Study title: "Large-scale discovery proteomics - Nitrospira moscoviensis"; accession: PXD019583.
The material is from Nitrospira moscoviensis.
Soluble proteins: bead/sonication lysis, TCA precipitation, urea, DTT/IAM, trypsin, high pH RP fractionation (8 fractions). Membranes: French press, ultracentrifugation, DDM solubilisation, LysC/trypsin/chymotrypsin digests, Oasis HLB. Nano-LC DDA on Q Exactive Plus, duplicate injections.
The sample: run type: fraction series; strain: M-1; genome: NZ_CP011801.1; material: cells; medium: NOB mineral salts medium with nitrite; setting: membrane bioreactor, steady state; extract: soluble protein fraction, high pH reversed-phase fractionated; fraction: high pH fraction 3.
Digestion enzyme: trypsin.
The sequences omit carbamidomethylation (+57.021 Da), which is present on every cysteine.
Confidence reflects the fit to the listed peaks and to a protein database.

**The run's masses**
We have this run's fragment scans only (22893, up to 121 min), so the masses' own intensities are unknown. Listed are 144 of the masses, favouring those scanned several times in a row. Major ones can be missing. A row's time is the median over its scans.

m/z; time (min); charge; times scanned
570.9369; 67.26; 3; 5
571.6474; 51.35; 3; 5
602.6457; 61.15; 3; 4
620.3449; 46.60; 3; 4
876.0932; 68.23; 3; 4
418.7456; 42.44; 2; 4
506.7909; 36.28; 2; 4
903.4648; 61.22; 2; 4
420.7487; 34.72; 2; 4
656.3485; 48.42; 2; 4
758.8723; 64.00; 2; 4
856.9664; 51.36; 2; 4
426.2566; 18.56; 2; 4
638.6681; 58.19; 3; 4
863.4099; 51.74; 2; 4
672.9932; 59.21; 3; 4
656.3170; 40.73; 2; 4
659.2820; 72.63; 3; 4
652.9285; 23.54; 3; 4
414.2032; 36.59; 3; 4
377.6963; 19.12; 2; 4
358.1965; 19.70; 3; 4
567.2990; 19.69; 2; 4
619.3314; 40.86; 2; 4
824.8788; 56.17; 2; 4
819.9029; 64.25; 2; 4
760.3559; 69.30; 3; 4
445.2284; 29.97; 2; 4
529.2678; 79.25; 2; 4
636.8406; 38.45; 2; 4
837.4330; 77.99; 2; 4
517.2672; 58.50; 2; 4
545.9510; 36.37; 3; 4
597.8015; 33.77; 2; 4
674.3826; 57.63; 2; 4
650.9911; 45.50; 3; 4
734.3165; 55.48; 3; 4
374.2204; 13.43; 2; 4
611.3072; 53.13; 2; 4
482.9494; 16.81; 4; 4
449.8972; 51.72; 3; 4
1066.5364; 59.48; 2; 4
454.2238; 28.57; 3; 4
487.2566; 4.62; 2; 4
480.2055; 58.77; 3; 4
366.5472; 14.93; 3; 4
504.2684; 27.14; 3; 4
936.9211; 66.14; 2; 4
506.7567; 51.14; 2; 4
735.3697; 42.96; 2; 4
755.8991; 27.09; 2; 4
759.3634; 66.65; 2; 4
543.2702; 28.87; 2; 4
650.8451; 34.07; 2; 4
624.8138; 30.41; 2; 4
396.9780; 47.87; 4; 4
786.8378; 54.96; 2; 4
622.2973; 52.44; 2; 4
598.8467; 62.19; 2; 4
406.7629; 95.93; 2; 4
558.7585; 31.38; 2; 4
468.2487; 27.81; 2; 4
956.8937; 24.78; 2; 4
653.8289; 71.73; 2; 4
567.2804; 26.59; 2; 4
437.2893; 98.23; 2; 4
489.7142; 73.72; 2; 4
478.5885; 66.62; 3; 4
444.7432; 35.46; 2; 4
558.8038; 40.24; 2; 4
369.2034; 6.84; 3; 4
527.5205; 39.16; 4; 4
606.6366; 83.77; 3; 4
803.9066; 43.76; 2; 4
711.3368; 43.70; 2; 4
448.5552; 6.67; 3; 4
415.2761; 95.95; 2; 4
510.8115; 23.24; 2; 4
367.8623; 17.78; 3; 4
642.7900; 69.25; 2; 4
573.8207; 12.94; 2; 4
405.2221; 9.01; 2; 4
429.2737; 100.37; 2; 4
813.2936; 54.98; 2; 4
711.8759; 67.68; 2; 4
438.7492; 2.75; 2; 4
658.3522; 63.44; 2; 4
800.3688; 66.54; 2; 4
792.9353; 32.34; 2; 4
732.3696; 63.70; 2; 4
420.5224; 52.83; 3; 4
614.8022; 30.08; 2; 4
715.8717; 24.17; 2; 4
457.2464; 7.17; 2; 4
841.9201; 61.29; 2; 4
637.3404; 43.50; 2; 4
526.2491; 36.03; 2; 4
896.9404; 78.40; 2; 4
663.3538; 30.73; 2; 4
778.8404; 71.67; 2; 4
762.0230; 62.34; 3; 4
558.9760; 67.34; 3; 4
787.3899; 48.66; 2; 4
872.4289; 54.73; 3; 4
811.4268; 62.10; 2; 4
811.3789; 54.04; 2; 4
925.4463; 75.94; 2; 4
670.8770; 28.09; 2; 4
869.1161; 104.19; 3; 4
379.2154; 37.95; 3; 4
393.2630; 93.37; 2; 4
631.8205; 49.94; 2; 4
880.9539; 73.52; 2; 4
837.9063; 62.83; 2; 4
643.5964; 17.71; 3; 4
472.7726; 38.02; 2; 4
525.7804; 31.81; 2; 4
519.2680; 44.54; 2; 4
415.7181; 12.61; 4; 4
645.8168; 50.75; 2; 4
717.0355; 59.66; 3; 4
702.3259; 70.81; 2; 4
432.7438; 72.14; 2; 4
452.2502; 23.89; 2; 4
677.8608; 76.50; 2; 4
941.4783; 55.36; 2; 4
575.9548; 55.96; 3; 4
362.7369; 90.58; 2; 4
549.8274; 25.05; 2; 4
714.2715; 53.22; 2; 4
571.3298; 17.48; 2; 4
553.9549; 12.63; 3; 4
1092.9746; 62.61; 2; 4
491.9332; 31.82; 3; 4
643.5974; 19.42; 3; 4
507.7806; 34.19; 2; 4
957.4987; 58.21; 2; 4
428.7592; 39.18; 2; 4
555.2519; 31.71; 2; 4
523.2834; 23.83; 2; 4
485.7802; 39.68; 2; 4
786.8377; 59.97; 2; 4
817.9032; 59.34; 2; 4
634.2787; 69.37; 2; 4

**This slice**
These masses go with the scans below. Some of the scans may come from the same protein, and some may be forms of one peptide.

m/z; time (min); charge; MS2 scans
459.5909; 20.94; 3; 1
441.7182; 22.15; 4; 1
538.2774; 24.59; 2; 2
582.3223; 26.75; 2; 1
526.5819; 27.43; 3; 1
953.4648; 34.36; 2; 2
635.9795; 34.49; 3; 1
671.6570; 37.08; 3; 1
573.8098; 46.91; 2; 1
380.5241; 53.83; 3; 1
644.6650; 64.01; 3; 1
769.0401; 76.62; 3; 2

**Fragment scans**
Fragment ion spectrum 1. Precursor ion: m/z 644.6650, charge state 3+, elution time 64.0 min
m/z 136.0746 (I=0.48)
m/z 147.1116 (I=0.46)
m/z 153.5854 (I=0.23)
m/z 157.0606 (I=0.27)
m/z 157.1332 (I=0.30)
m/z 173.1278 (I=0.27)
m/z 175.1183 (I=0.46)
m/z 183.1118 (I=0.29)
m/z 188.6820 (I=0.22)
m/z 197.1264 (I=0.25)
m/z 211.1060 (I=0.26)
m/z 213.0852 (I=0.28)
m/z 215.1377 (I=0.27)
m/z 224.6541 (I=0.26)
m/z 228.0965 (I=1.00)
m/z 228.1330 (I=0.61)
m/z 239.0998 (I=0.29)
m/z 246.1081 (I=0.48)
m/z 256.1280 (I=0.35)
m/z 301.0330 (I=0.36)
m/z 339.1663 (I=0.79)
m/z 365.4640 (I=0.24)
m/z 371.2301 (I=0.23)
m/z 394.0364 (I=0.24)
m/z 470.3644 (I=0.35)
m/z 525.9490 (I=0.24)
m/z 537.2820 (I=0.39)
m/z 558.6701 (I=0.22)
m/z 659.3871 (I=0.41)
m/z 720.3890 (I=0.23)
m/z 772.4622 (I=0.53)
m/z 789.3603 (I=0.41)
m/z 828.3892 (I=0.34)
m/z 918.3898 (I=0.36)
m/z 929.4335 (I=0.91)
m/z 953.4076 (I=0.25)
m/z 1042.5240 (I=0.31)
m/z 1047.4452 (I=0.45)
Possible peptides:
1) RLSGMDEEELLQDLKR - probable
Peak identities:
772.46: y6
175.12: y1
1047.45: b9
659.39: y5
789.36: b7
918.39: b8

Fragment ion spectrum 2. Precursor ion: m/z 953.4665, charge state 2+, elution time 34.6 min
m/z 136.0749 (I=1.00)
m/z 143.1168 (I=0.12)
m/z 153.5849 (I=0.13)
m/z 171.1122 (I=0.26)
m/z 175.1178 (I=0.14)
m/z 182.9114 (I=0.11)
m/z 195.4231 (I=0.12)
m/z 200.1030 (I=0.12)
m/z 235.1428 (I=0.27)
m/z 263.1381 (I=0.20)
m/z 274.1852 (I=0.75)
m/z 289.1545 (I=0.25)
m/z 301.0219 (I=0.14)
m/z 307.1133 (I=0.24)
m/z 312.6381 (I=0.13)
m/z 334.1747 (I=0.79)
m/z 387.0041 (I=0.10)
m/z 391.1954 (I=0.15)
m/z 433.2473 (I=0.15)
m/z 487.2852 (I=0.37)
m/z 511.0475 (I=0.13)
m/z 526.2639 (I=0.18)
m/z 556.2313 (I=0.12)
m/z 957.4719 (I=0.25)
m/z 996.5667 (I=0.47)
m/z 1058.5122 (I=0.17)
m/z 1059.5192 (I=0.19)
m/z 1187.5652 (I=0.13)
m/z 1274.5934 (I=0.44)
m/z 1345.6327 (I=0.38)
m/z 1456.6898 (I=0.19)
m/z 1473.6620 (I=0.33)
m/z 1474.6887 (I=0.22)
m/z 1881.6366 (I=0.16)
Possible peptides:
1) AVYVQASETSTGVSHDVR - secure
Peak identities:
136.07: Imm-Y
334.17: b3
274.19: y2
1274.59: y12
1345.63: y13
235.14: internal VY-CO
171.11: b2
957.47: y9
263.14: internal VY
1059.52: y10 M+1
526.26: y4
1058.51: y10
391.20: internal YVQ
433.25: b4
175.12: y1
1187.57: y11
200.10: internal QA
143.12: a2

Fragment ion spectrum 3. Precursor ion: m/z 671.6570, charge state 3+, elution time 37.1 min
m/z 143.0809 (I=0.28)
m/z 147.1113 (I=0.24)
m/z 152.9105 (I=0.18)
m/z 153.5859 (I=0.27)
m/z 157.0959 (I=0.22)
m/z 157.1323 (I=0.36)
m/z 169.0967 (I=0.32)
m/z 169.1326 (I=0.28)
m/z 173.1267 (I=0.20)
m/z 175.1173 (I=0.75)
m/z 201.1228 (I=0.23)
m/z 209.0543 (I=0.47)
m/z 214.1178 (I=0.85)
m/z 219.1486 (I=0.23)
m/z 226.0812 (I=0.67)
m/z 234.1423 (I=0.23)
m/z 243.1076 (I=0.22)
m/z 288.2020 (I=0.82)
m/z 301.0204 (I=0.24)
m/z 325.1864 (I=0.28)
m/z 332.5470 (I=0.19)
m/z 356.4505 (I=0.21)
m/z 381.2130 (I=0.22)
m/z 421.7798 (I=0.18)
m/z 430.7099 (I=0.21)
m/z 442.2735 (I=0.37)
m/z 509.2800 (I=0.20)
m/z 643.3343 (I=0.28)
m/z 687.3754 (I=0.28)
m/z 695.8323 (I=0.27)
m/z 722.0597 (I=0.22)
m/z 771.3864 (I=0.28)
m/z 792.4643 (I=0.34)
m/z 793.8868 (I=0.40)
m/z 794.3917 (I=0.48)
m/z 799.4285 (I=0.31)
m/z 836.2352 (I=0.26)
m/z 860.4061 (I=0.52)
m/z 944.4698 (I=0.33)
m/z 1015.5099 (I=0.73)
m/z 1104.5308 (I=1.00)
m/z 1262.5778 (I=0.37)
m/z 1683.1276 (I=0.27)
Possible peptides:
1) NQPSPVGASAPFPSKDREE - probable
Peak identities:
1104.53: y9
226.08: b2-NH3
860.41: y7
794.39: y15 2+ M+1
793.89: y15 2+
1262.58: y11
325.19: internal PVGA
695.83: y13 2+
381.21: internal PSPV
243.11: b2
430.71: y7 2+

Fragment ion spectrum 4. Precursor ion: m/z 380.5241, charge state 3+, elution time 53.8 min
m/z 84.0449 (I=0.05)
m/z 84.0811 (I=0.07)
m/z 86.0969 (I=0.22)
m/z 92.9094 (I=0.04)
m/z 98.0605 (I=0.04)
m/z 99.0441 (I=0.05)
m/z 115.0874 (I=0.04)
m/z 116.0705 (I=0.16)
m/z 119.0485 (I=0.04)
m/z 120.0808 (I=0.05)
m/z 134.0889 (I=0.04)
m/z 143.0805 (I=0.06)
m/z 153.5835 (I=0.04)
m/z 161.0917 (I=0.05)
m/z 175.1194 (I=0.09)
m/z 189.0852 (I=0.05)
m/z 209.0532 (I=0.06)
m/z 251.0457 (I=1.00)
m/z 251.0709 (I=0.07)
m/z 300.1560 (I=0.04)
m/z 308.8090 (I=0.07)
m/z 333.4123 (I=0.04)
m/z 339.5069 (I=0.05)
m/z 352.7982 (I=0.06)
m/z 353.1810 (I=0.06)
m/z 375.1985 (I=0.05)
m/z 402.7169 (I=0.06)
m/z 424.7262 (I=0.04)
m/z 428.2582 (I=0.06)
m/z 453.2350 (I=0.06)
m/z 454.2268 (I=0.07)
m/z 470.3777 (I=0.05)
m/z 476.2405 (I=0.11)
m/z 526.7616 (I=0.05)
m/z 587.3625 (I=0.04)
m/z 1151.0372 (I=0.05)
Possible peptides:
1) STSTTVHHNR - outside chance
Peak identities:
476.24: y8 2+
175.12: y1
526.76: y9 2+
189.09: b2
161.09: a2

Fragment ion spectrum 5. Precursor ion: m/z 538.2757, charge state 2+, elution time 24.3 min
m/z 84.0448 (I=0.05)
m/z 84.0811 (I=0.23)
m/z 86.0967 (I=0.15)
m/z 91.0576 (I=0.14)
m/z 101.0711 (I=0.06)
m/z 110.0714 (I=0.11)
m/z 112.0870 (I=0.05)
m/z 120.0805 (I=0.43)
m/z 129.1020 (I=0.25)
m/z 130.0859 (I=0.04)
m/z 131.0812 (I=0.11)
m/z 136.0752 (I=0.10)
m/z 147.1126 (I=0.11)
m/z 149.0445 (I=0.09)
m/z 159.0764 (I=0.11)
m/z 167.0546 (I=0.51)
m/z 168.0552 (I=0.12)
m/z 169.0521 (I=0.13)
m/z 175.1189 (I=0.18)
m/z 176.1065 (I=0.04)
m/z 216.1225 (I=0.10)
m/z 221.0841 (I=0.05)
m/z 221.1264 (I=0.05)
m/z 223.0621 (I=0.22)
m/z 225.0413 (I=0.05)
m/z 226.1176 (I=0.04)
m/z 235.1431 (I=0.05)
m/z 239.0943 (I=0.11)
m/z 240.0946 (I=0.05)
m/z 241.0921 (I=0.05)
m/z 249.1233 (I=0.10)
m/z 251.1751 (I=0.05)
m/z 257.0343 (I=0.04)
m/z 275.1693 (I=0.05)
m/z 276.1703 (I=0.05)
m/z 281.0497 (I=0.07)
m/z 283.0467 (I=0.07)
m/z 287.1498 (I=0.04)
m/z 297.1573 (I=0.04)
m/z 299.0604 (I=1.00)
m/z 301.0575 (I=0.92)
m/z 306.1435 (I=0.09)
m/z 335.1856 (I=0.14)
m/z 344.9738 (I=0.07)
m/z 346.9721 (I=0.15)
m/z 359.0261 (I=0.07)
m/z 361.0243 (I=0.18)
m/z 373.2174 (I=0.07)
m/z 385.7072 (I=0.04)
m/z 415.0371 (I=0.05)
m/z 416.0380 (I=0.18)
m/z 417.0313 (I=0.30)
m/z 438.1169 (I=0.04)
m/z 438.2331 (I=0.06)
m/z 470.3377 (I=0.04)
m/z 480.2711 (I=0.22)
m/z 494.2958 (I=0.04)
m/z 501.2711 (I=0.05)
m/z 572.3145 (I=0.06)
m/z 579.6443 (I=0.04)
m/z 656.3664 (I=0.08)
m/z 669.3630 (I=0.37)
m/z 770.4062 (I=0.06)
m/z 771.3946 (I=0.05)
Possible peptides:
1) SAFTPAQPTR - secure
Peak identities:
120.08: Imm-F
669.36: y6
175.12: y1
335.19: y6 2+
131.08: a2
159.08: b2
306.14: b3
373.22: y3
770.41: y7
572.31: y5
101.07: Imm-Q
276.17: y2
84.04: Imm-Q-NH3
112.09: Imm-R-NH3
501.27: y4
385.71: y7 2+

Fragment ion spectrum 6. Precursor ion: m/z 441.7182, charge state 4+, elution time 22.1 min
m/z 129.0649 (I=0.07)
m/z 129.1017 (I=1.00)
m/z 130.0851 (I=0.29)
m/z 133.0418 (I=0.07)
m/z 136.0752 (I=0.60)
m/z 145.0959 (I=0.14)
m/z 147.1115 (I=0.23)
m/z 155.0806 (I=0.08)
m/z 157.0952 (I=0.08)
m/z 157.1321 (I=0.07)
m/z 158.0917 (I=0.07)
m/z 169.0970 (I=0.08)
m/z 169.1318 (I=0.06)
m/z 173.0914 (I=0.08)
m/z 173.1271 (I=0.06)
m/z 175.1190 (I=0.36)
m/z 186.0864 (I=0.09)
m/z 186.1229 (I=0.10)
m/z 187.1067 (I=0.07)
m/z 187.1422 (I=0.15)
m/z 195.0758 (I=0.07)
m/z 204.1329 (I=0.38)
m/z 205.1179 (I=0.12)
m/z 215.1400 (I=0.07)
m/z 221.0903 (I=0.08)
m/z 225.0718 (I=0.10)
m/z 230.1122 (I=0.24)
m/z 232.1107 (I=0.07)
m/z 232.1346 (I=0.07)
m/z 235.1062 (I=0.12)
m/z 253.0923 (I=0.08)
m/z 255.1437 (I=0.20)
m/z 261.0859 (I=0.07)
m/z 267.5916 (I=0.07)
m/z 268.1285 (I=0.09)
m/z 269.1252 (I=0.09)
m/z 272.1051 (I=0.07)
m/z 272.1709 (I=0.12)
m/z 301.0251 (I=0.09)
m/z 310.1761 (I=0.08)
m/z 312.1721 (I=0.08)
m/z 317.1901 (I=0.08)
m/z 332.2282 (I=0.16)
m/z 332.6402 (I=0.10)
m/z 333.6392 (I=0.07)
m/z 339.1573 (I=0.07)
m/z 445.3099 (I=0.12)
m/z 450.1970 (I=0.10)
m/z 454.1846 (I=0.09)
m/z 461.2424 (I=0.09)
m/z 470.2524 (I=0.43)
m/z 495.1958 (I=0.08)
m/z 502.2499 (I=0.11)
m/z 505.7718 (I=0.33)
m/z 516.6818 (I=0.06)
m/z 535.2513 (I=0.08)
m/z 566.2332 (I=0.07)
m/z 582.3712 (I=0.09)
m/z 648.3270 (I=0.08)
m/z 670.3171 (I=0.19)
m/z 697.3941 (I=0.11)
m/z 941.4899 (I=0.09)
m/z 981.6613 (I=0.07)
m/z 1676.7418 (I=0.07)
Possible peptides:
1) TQYGMTAAGGQDHLKGK via the M+1 peak - secure
Peak identities:
129.10: y1-H2O
136.08: Imm-Y
470.25: y9 2+
204.13: y2
505.77: y10 2+
130.09: y1-NH3
230.11: b2
147.11: y1
332.23: y3
445.31: y4
697.39: y6
186.12: y2-H2O
450.20: b4
461.24: y9-H2O 2+
186.09: internal AGG
582.37: y5
648.33: y13-H2O 2+
187.11: y2-NH3

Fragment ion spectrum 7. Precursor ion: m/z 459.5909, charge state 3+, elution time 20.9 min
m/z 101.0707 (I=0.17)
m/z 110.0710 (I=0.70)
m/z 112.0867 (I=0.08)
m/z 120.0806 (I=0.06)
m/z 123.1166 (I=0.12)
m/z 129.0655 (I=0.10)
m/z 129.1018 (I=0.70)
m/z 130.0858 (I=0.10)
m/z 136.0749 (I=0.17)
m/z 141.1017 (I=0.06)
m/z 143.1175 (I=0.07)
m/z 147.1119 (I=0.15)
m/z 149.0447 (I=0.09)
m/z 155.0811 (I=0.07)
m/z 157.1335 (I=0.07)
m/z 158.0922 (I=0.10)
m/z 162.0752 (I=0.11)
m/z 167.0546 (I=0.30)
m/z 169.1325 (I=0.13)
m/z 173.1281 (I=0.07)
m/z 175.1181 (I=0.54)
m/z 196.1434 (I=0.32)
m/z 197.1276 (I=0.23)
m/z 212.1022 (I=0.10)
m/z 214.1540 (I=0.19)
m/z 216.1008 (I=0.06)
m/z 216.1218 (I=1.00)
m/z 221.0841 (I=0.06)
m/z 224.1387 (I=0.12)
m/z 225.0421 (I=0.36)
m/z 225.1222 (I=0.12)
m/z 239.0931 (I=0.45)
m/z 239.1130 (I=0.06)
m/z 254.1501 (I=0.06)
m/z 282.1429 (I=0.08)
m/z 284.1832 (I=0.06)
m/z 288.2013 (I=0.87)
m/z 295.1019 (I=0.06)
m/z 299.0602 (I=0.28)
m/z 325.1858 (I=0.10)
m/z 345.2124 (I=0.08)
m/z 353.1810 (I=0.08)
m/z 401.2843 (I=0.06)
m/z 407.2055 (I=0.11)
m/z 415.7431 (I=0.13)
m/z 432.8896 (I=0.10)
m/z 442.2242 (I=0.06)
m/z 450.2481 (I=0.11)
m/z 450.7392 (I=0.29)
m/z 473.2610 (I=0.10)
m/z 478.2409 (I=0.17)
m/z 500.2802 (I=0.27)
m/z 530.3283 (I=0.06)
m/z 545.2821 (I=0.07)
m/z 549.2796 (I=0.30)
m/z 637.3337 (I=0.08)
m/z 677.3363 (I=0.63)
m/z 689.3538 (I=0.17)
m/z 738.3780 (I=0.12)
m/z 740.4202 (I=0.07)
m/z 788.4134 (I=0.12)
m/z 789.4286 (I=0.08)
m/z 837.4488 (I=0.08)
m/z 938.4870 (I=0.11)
Possible peptides:
1) KGGPVTVTHPDIR - secure
Peak identities:
288.20: y2
110.07: Imm-H
175.12: y1
500.28: y4
738.38: y6
938.49: y8
158.09: y1-NH3
212.10: internal GGP
837.45: y7
112.09: Imm-R-NH3
637.33: y5
545.28: b11 2+
740.42: b8
Looks chimeric with: QLGAAAMTR [z=2] - y3 407.21, y4 478.24, y5 549.28, y7 677.34

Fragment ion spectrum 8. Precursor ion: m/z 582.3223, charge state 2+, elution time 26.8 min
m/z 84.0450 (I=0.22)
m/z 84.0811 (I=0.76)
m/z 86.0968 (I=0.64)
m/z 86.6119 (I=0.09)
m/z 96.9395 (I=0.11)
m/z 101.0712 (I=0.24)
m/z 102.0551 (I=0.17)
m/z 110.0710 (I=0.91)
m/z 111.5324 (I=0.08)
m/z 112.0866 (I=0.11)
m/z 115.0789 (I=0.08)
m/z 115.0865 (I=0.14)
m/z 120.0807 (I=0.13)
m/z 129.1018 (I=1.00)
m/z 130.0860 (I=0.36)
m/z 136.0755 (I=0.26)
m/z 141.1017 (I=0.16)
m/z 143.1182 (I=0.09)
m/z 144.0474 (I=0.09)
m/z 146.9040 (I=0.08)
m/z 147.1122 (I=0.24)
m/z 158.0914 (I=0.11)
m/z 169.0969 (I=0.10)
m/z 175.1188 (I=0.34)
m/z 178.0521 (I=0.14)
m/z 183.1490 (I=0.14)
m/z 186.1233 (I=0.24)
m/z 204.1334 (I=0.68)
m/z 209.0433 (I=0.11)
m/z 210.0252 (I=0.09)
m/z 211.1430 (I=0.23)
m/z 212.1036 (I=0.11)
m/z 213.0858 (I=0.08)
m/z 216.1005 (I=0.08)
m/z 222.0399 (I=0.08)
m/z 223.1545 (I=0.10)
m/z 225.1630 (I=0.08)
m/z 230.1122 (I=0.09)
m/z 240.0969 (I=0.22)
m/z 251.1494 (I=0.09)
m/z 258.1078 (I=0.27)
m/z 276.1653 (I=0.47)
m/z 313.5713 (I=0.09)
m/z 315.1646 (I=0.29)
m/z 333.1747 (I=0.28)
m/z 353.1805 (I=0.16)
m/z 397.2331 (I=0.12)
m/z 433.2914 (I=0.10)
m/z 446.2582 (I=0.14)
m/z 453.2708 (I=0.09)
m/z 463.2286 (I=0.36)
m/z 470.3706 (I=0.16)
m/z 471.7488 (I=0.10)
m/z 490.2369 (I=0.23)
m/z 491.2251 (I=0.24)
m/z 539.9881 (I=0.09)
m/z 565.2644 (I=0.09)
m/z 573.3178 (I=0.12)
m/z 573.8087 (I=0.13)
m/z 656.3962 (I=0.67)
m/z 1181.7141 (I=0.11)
Possible peptides:
1) QELHPLLEGK - secure
Peak identities:
129.10: y1-H2O
110.07: Imm-H
84.08: Imm-K-NH3
204.13: y2
656.40: y6
86.10: Imm-L/I
130.09: y1-NH3
315.16: y3-H2O
333.17: y3
258.11: b2
491.23: b4-NH3
186.12: y2-H2O
147.11: y1
101.07: a1
490.24: b4-H2O
211.14: internal PL
240.10: b2-H2O
84.05: Imm-E-H2O
102.06: Imm-E
353.18: b3-H2O
183.15: internal PL-CO
446.26: y4
573.81: p-NH3 2+
397.23: y7 2+
573.32: p-H2O 2+
223.15: internal LH-CO
471.75: b8-H2O 2+
251.15: internal LH
453.27: internal PLLE
230.11: a2

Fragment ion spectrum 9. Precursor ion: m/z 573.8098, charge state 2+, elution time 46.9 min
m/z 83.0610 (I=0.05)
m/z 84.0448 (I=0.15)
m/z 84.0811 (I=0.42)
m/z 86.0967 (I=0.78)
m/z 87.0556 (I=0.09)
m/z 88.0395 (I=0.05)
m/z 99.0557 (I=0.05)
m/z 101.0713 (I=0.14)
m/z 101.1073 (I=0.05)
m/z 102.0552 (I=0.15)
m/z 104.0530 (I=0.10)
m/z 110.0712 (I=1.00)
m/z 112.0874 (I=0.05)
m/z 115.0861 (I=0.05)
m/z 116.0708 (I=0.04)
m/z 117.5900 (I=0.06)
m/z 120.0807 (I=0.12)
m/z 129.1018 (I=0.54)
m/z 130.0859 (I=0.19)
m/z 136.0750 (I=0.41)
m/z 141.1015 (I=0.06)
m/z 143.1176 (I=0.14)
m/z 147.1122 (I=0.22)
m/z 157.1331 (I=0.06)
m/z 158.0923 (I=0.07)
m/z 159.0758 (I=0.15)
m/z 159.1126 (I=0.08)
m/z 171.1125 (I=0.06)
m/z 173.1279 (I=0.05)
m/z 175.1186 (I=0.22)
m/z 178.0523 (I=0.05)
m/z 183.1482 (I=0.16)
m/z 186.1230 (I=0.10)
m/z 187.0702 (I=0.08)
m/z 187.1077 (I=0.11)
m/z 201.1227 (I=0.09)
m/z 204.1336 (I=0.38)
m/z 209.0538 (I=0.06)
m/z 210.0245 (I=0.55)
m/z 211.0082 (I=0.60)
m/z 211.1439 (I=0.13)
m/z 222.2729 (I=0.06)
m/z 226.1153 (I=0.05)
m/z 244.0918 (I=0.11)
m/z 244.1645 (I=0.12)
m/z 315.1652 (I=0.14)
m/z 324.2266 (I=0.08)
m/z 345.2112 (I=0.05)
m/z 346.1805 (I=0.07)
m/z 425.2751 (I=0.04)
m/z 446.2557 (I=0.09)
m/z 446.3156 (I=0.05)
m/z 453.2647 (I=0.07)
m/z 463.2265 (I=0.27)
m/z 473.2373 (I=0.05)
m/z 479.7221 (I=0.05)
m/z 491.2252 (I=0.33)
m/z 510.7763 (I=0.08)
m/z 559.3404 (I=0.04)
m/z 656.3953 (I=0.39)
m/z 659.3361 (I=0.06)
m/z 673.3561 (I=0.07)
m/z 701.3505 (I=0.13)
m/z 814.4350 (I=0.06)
Compared with scan 8, this peptide measures about 17.03 Da lighter. The peaks in common include scan 8's y1, y2, y4 and y6.
Possible peptides:
1) [Gln->pyro-Glu]-QELHPLLEGK - secure
Peak identities:
110.07: Imm-H
86.10: Imm-L/I
129.10: y1-H2O
84.08: Imm-K-NH3
656.40: y6
204.13: y2
491.23: b4
463.23: a4
147.11: y1
130.09: y1-NH3
102.06: Imm-E
84.04: a1
101.07: Imm-Q
315.17: y3-H2O
701.35: b6
187.11: y2-NH3
186.12: y2-H2O
446.26: y4
324.23: internal PLL
453.26: internal PLLE
814.44: b7
101.11: Imm-K
559.34: y5

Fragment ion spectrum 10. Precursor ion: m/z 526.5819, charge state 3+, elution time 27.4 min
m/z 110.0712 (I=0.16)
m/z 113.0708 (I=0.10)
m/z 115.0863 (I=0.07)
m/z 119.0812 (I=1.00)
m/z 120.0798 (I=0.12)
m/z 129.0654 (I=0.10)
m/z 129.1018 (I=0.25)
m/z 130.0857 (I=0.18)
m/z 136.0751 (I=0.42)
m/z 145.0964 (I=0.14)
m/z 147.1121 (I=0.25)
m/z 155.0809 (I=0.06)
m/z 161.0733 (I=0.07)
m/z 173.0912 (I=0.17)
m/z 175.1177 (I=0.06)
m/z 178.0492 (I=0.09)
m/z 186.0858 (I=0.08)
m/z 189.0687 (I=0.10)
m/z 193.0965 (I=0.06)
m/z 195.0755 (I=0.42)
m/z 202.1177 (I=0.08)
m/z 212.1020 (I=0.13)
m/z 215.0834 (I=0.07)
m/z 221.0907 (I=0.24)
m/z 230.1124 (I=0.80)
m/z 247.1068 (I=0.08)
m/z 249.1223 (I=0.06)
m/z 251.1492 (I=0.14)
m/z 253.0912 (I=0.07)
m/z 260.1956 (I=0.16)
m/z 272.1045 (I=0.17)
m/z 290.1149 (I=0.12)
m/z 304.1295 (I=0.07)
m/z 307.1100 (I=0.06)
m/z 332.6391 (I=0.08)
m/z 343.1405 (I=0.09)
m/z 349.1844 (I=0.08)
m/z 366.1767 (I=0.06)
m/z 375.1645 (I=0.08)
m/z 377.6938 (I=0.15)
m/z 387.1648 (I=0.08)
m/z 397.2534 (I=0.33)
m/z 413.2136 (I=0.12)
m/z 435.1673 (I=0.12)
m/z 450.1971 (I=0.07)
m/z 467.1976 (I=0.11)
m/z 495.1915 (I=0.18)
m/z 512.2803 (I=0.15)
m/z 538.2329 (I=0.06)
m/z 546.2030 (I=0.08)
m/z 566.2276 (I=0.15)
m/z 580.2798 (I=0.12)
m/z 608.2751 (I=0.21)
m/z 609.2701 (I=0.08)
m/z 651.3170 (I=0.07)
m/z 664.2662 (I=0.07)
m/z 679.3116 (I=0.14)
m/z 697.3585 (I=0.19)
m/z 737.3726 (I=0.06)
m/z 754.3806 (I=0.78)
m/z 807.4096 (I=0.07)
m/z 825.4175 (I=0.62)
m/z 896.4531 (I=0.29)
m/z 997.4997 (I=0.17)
Possible peptides:
1) TQYGMTAAGGQDHLK - secure
Peak identities:
230.11: b2
754.38: y7
825.42: y8
136.08: Imm-Y
397.25: y3
896.45: y9
129.10: y1-H2O
147.11: y1
221.09: internal YG
697.36: y6
130.09: y1-NH3
997.50: y10
173.09: internal TA
272.10: internal GMT-H2O
260.20: y2
110.07: Imm-H
512.28: y4
377.69: y7 2+
251.15: internal HL
145.10: internal TA-CO
212.10: b2-H2O
413.21: y8 2+
290.11: internal GMT
189.07: internal GM
129.07: internal AG
202.12: a2
375.16: b3-H2O
349.18: y6 2+
186.09: internal GQ
450.20: b4
253.09: internal DH
161.07: internal GM-CO
807.41: y8-H2O
664.27: b6-H2O
304.13: internal MTA
155.08: internal TA-H2O
193.10: internal YG-CO
366.18: internal DHL

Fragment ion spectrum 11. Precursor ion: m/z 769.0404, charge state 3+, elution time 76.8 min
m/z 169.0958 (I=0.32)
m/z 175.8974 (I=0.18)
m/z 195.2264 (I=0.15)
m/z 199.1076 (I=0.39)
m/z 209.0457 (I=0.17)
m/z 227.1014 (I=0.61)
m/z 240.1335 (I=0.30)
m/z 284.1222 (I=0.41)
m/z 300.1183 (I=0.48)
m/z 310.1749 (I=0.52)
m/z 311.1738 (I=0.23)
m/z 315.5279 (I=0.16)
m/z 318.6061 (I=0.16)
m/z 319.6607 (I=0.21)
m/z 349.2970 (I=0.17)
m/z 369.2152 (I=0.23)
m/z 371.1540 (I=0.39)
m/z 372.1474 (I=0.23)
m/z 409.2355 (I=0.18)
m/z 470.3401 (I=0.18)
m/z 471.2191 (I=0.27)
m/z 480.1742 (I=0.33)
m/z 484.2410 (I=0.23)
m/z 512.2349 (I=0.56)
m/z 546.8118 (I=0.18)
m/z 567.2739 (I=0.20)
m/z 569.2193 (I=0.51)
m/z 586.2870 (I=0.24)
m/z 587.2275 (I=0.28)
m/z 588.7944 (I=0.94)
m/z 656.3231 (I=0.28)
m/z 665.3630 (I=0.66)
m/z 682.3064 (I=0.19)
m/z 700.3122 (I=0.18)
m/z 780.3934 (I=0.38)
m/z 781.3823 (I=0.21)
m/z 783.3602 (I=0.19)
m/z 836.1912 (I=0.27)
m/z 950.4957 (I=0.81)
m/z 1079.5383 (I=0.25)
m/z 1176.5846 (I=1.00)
Possible peptides:
1) ESPSDALTAVSAPEGIDGQAVYK - probable
Peak identities:
1176.58: y11
588.79: y11 2+
950.50: y9
665.36: y6
227.10: internal PE
512.23: internal PEGID
310.17: y2
569.22: b6-H2O
300.12: internal PSD
284.12: internal PEG
199.11: internal PE-CO
371.15: internal PSDA
780.39: y7
169.10: internal AP
587.23: b6
1079.54: y10
484.24: internal PSDAL
372.15: internal DGQA
783.36: b8-H2O
682.31: b7-H2O
700.31: b7

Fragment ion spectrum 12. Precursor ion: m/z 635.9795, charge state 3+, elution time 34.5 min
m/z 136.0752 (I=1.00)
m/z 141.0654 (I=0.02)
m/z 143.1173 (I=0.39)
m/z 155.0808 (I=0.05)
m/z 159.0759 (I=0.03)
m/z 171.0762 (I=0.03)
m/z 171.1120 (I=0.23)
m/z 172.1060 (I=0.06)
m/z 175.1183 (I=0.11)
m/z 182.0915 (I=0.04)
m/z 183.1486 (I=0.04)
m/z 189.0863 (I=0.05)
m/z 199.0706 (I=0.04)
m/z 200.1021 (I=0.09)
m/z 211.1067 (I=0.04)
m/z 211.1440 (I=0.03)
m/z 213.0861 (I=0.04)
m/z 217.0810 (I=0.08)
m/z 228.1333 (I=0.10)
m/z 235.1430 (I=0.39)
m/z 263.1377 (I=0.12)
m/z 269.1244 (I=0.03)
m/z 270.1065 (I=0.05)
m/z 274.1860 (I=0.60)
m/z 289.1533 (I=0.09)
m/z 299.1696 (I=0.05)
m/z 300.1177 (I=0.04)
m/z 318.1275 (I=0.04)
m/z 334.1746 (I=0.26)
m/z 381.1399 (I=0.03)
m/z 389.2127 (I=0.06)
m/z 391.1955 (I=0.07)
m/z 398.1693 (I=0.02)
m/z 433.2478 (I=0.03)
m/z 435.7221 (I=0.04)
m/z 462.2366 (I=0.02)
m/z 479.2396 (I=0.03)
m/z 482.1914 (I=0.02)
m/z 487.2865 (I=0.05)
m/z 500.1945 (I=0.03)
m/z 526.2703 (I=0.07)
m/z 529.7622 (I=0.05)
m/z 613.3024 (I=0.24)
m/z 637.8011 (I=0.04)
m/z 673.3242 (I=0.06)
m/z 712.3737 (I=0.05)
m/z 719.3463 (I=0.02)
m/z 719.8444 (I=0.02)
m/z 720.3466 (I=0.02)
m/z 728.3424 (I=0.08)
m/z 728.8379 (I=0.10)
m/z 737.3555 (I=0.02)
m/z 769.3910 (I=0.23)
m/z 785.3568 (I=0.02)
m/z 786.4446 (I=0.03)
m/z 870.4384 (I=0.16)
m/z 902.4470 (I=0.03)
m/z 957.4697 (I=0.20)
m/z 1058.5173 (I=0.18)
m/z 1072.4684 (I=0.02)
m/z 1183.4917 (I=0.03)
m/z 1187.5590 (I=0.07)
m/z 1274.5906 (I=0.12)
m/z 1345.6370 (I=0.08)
Same neutral mass as scan 2, at another charge and at about the same time. The peaks in common include scan 2's y1, y2, y4, y9, y10, y11, y12 and y13.
Possible peptides:
1) AVYVQASETSTGVSHDVR - secure
Peak identities:
136.08: Imm-Y
274.19: y2
235.14: internal VY-CO
143.12: a2
334.17: b3
613.30: y5
171.11: b2
769.39: y7
957.47: y9
1058.52: y10
870.44: y8
263.14: internal VY
1274.59: y12
175.12: y1
228.13: internal VQ
728.84: y14-NH3 2+
200.10: internal QA
217.08: internal SE
1345.64: y13
728.34: y14-H2O 2+
391.20: internal YVQ
526.27: y4
1187.56: y11
172.11: internal QA-CO
673.32: y13 2+
389.21: y3
712.37: y6
529.76: y10 2+
189.09: internal TS
299.17: internal VQA
637.80: y12 2+
199.07: internal SE-H2O
318.13: internal SET
300.12: internal SET-H2O
435.72: y8 2+
479.24: y9 2+
159.08: internal AS
171.08: internal TS-H2O
141.07: internal AS-H2O

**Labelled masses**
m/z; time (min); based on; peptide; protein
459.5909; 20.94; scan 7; KGGPVTVTHPDIR; epsC
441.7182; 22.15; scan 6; TQYGMTAAGGQDHLKGK via the M+1 peak; sgaA
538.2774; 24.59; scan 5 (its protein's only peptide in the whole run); SAFTPAQPTR; Transcriptional activator protein, LysR family (A0A0K2GEV7) (rests on one peptide)
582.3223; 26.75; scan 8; QELHPLLEGK; epsC
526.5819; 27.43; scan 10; TQYGMTAAGGQDHLK; sgaA
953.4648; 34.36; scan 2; AVYVQASETSTGVSHDVR; sgaA
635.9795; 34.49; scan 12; AVYVQASETSTGVSHDVR; sgaA
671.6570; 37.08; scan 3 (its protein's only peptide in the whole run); NQPSPVGASAPFPSKDREE; queG (rests on one peptide)
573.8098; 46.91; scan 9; [Gln->pyro-Glu]-QELHPLLEGK; epsC
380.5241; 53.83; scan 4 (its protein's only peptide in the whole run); STSTTVHHNR (only a guess); TfoX N-terminal domain-containing protein (A0A0K2G7E6), if the peptide is right (rests on one peptide)
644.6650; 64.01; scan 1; RLSGMDEEELLQDLKR; epsC
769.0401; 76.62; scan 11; ESPSDALTAVSAPEGIDGQAVYK; sgaA

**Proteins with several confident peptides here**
- Scans 1, 7, 8 and 9: 3 peptides of Putative polysaccharide biosynthesis protein EpsC (epsC, A0A0K2GFY8). These scans cover residues 291-300, 482-494 and 604-619 of its 633 residues.
- Scans 2, 6, 10, 11 and 12: 4 peptides of Serine-glyoxylate transaminase (sgaA, A0A0K2GGS4). These scans cover residues 131-148, 289-311 and 315-331 of its 380 residues.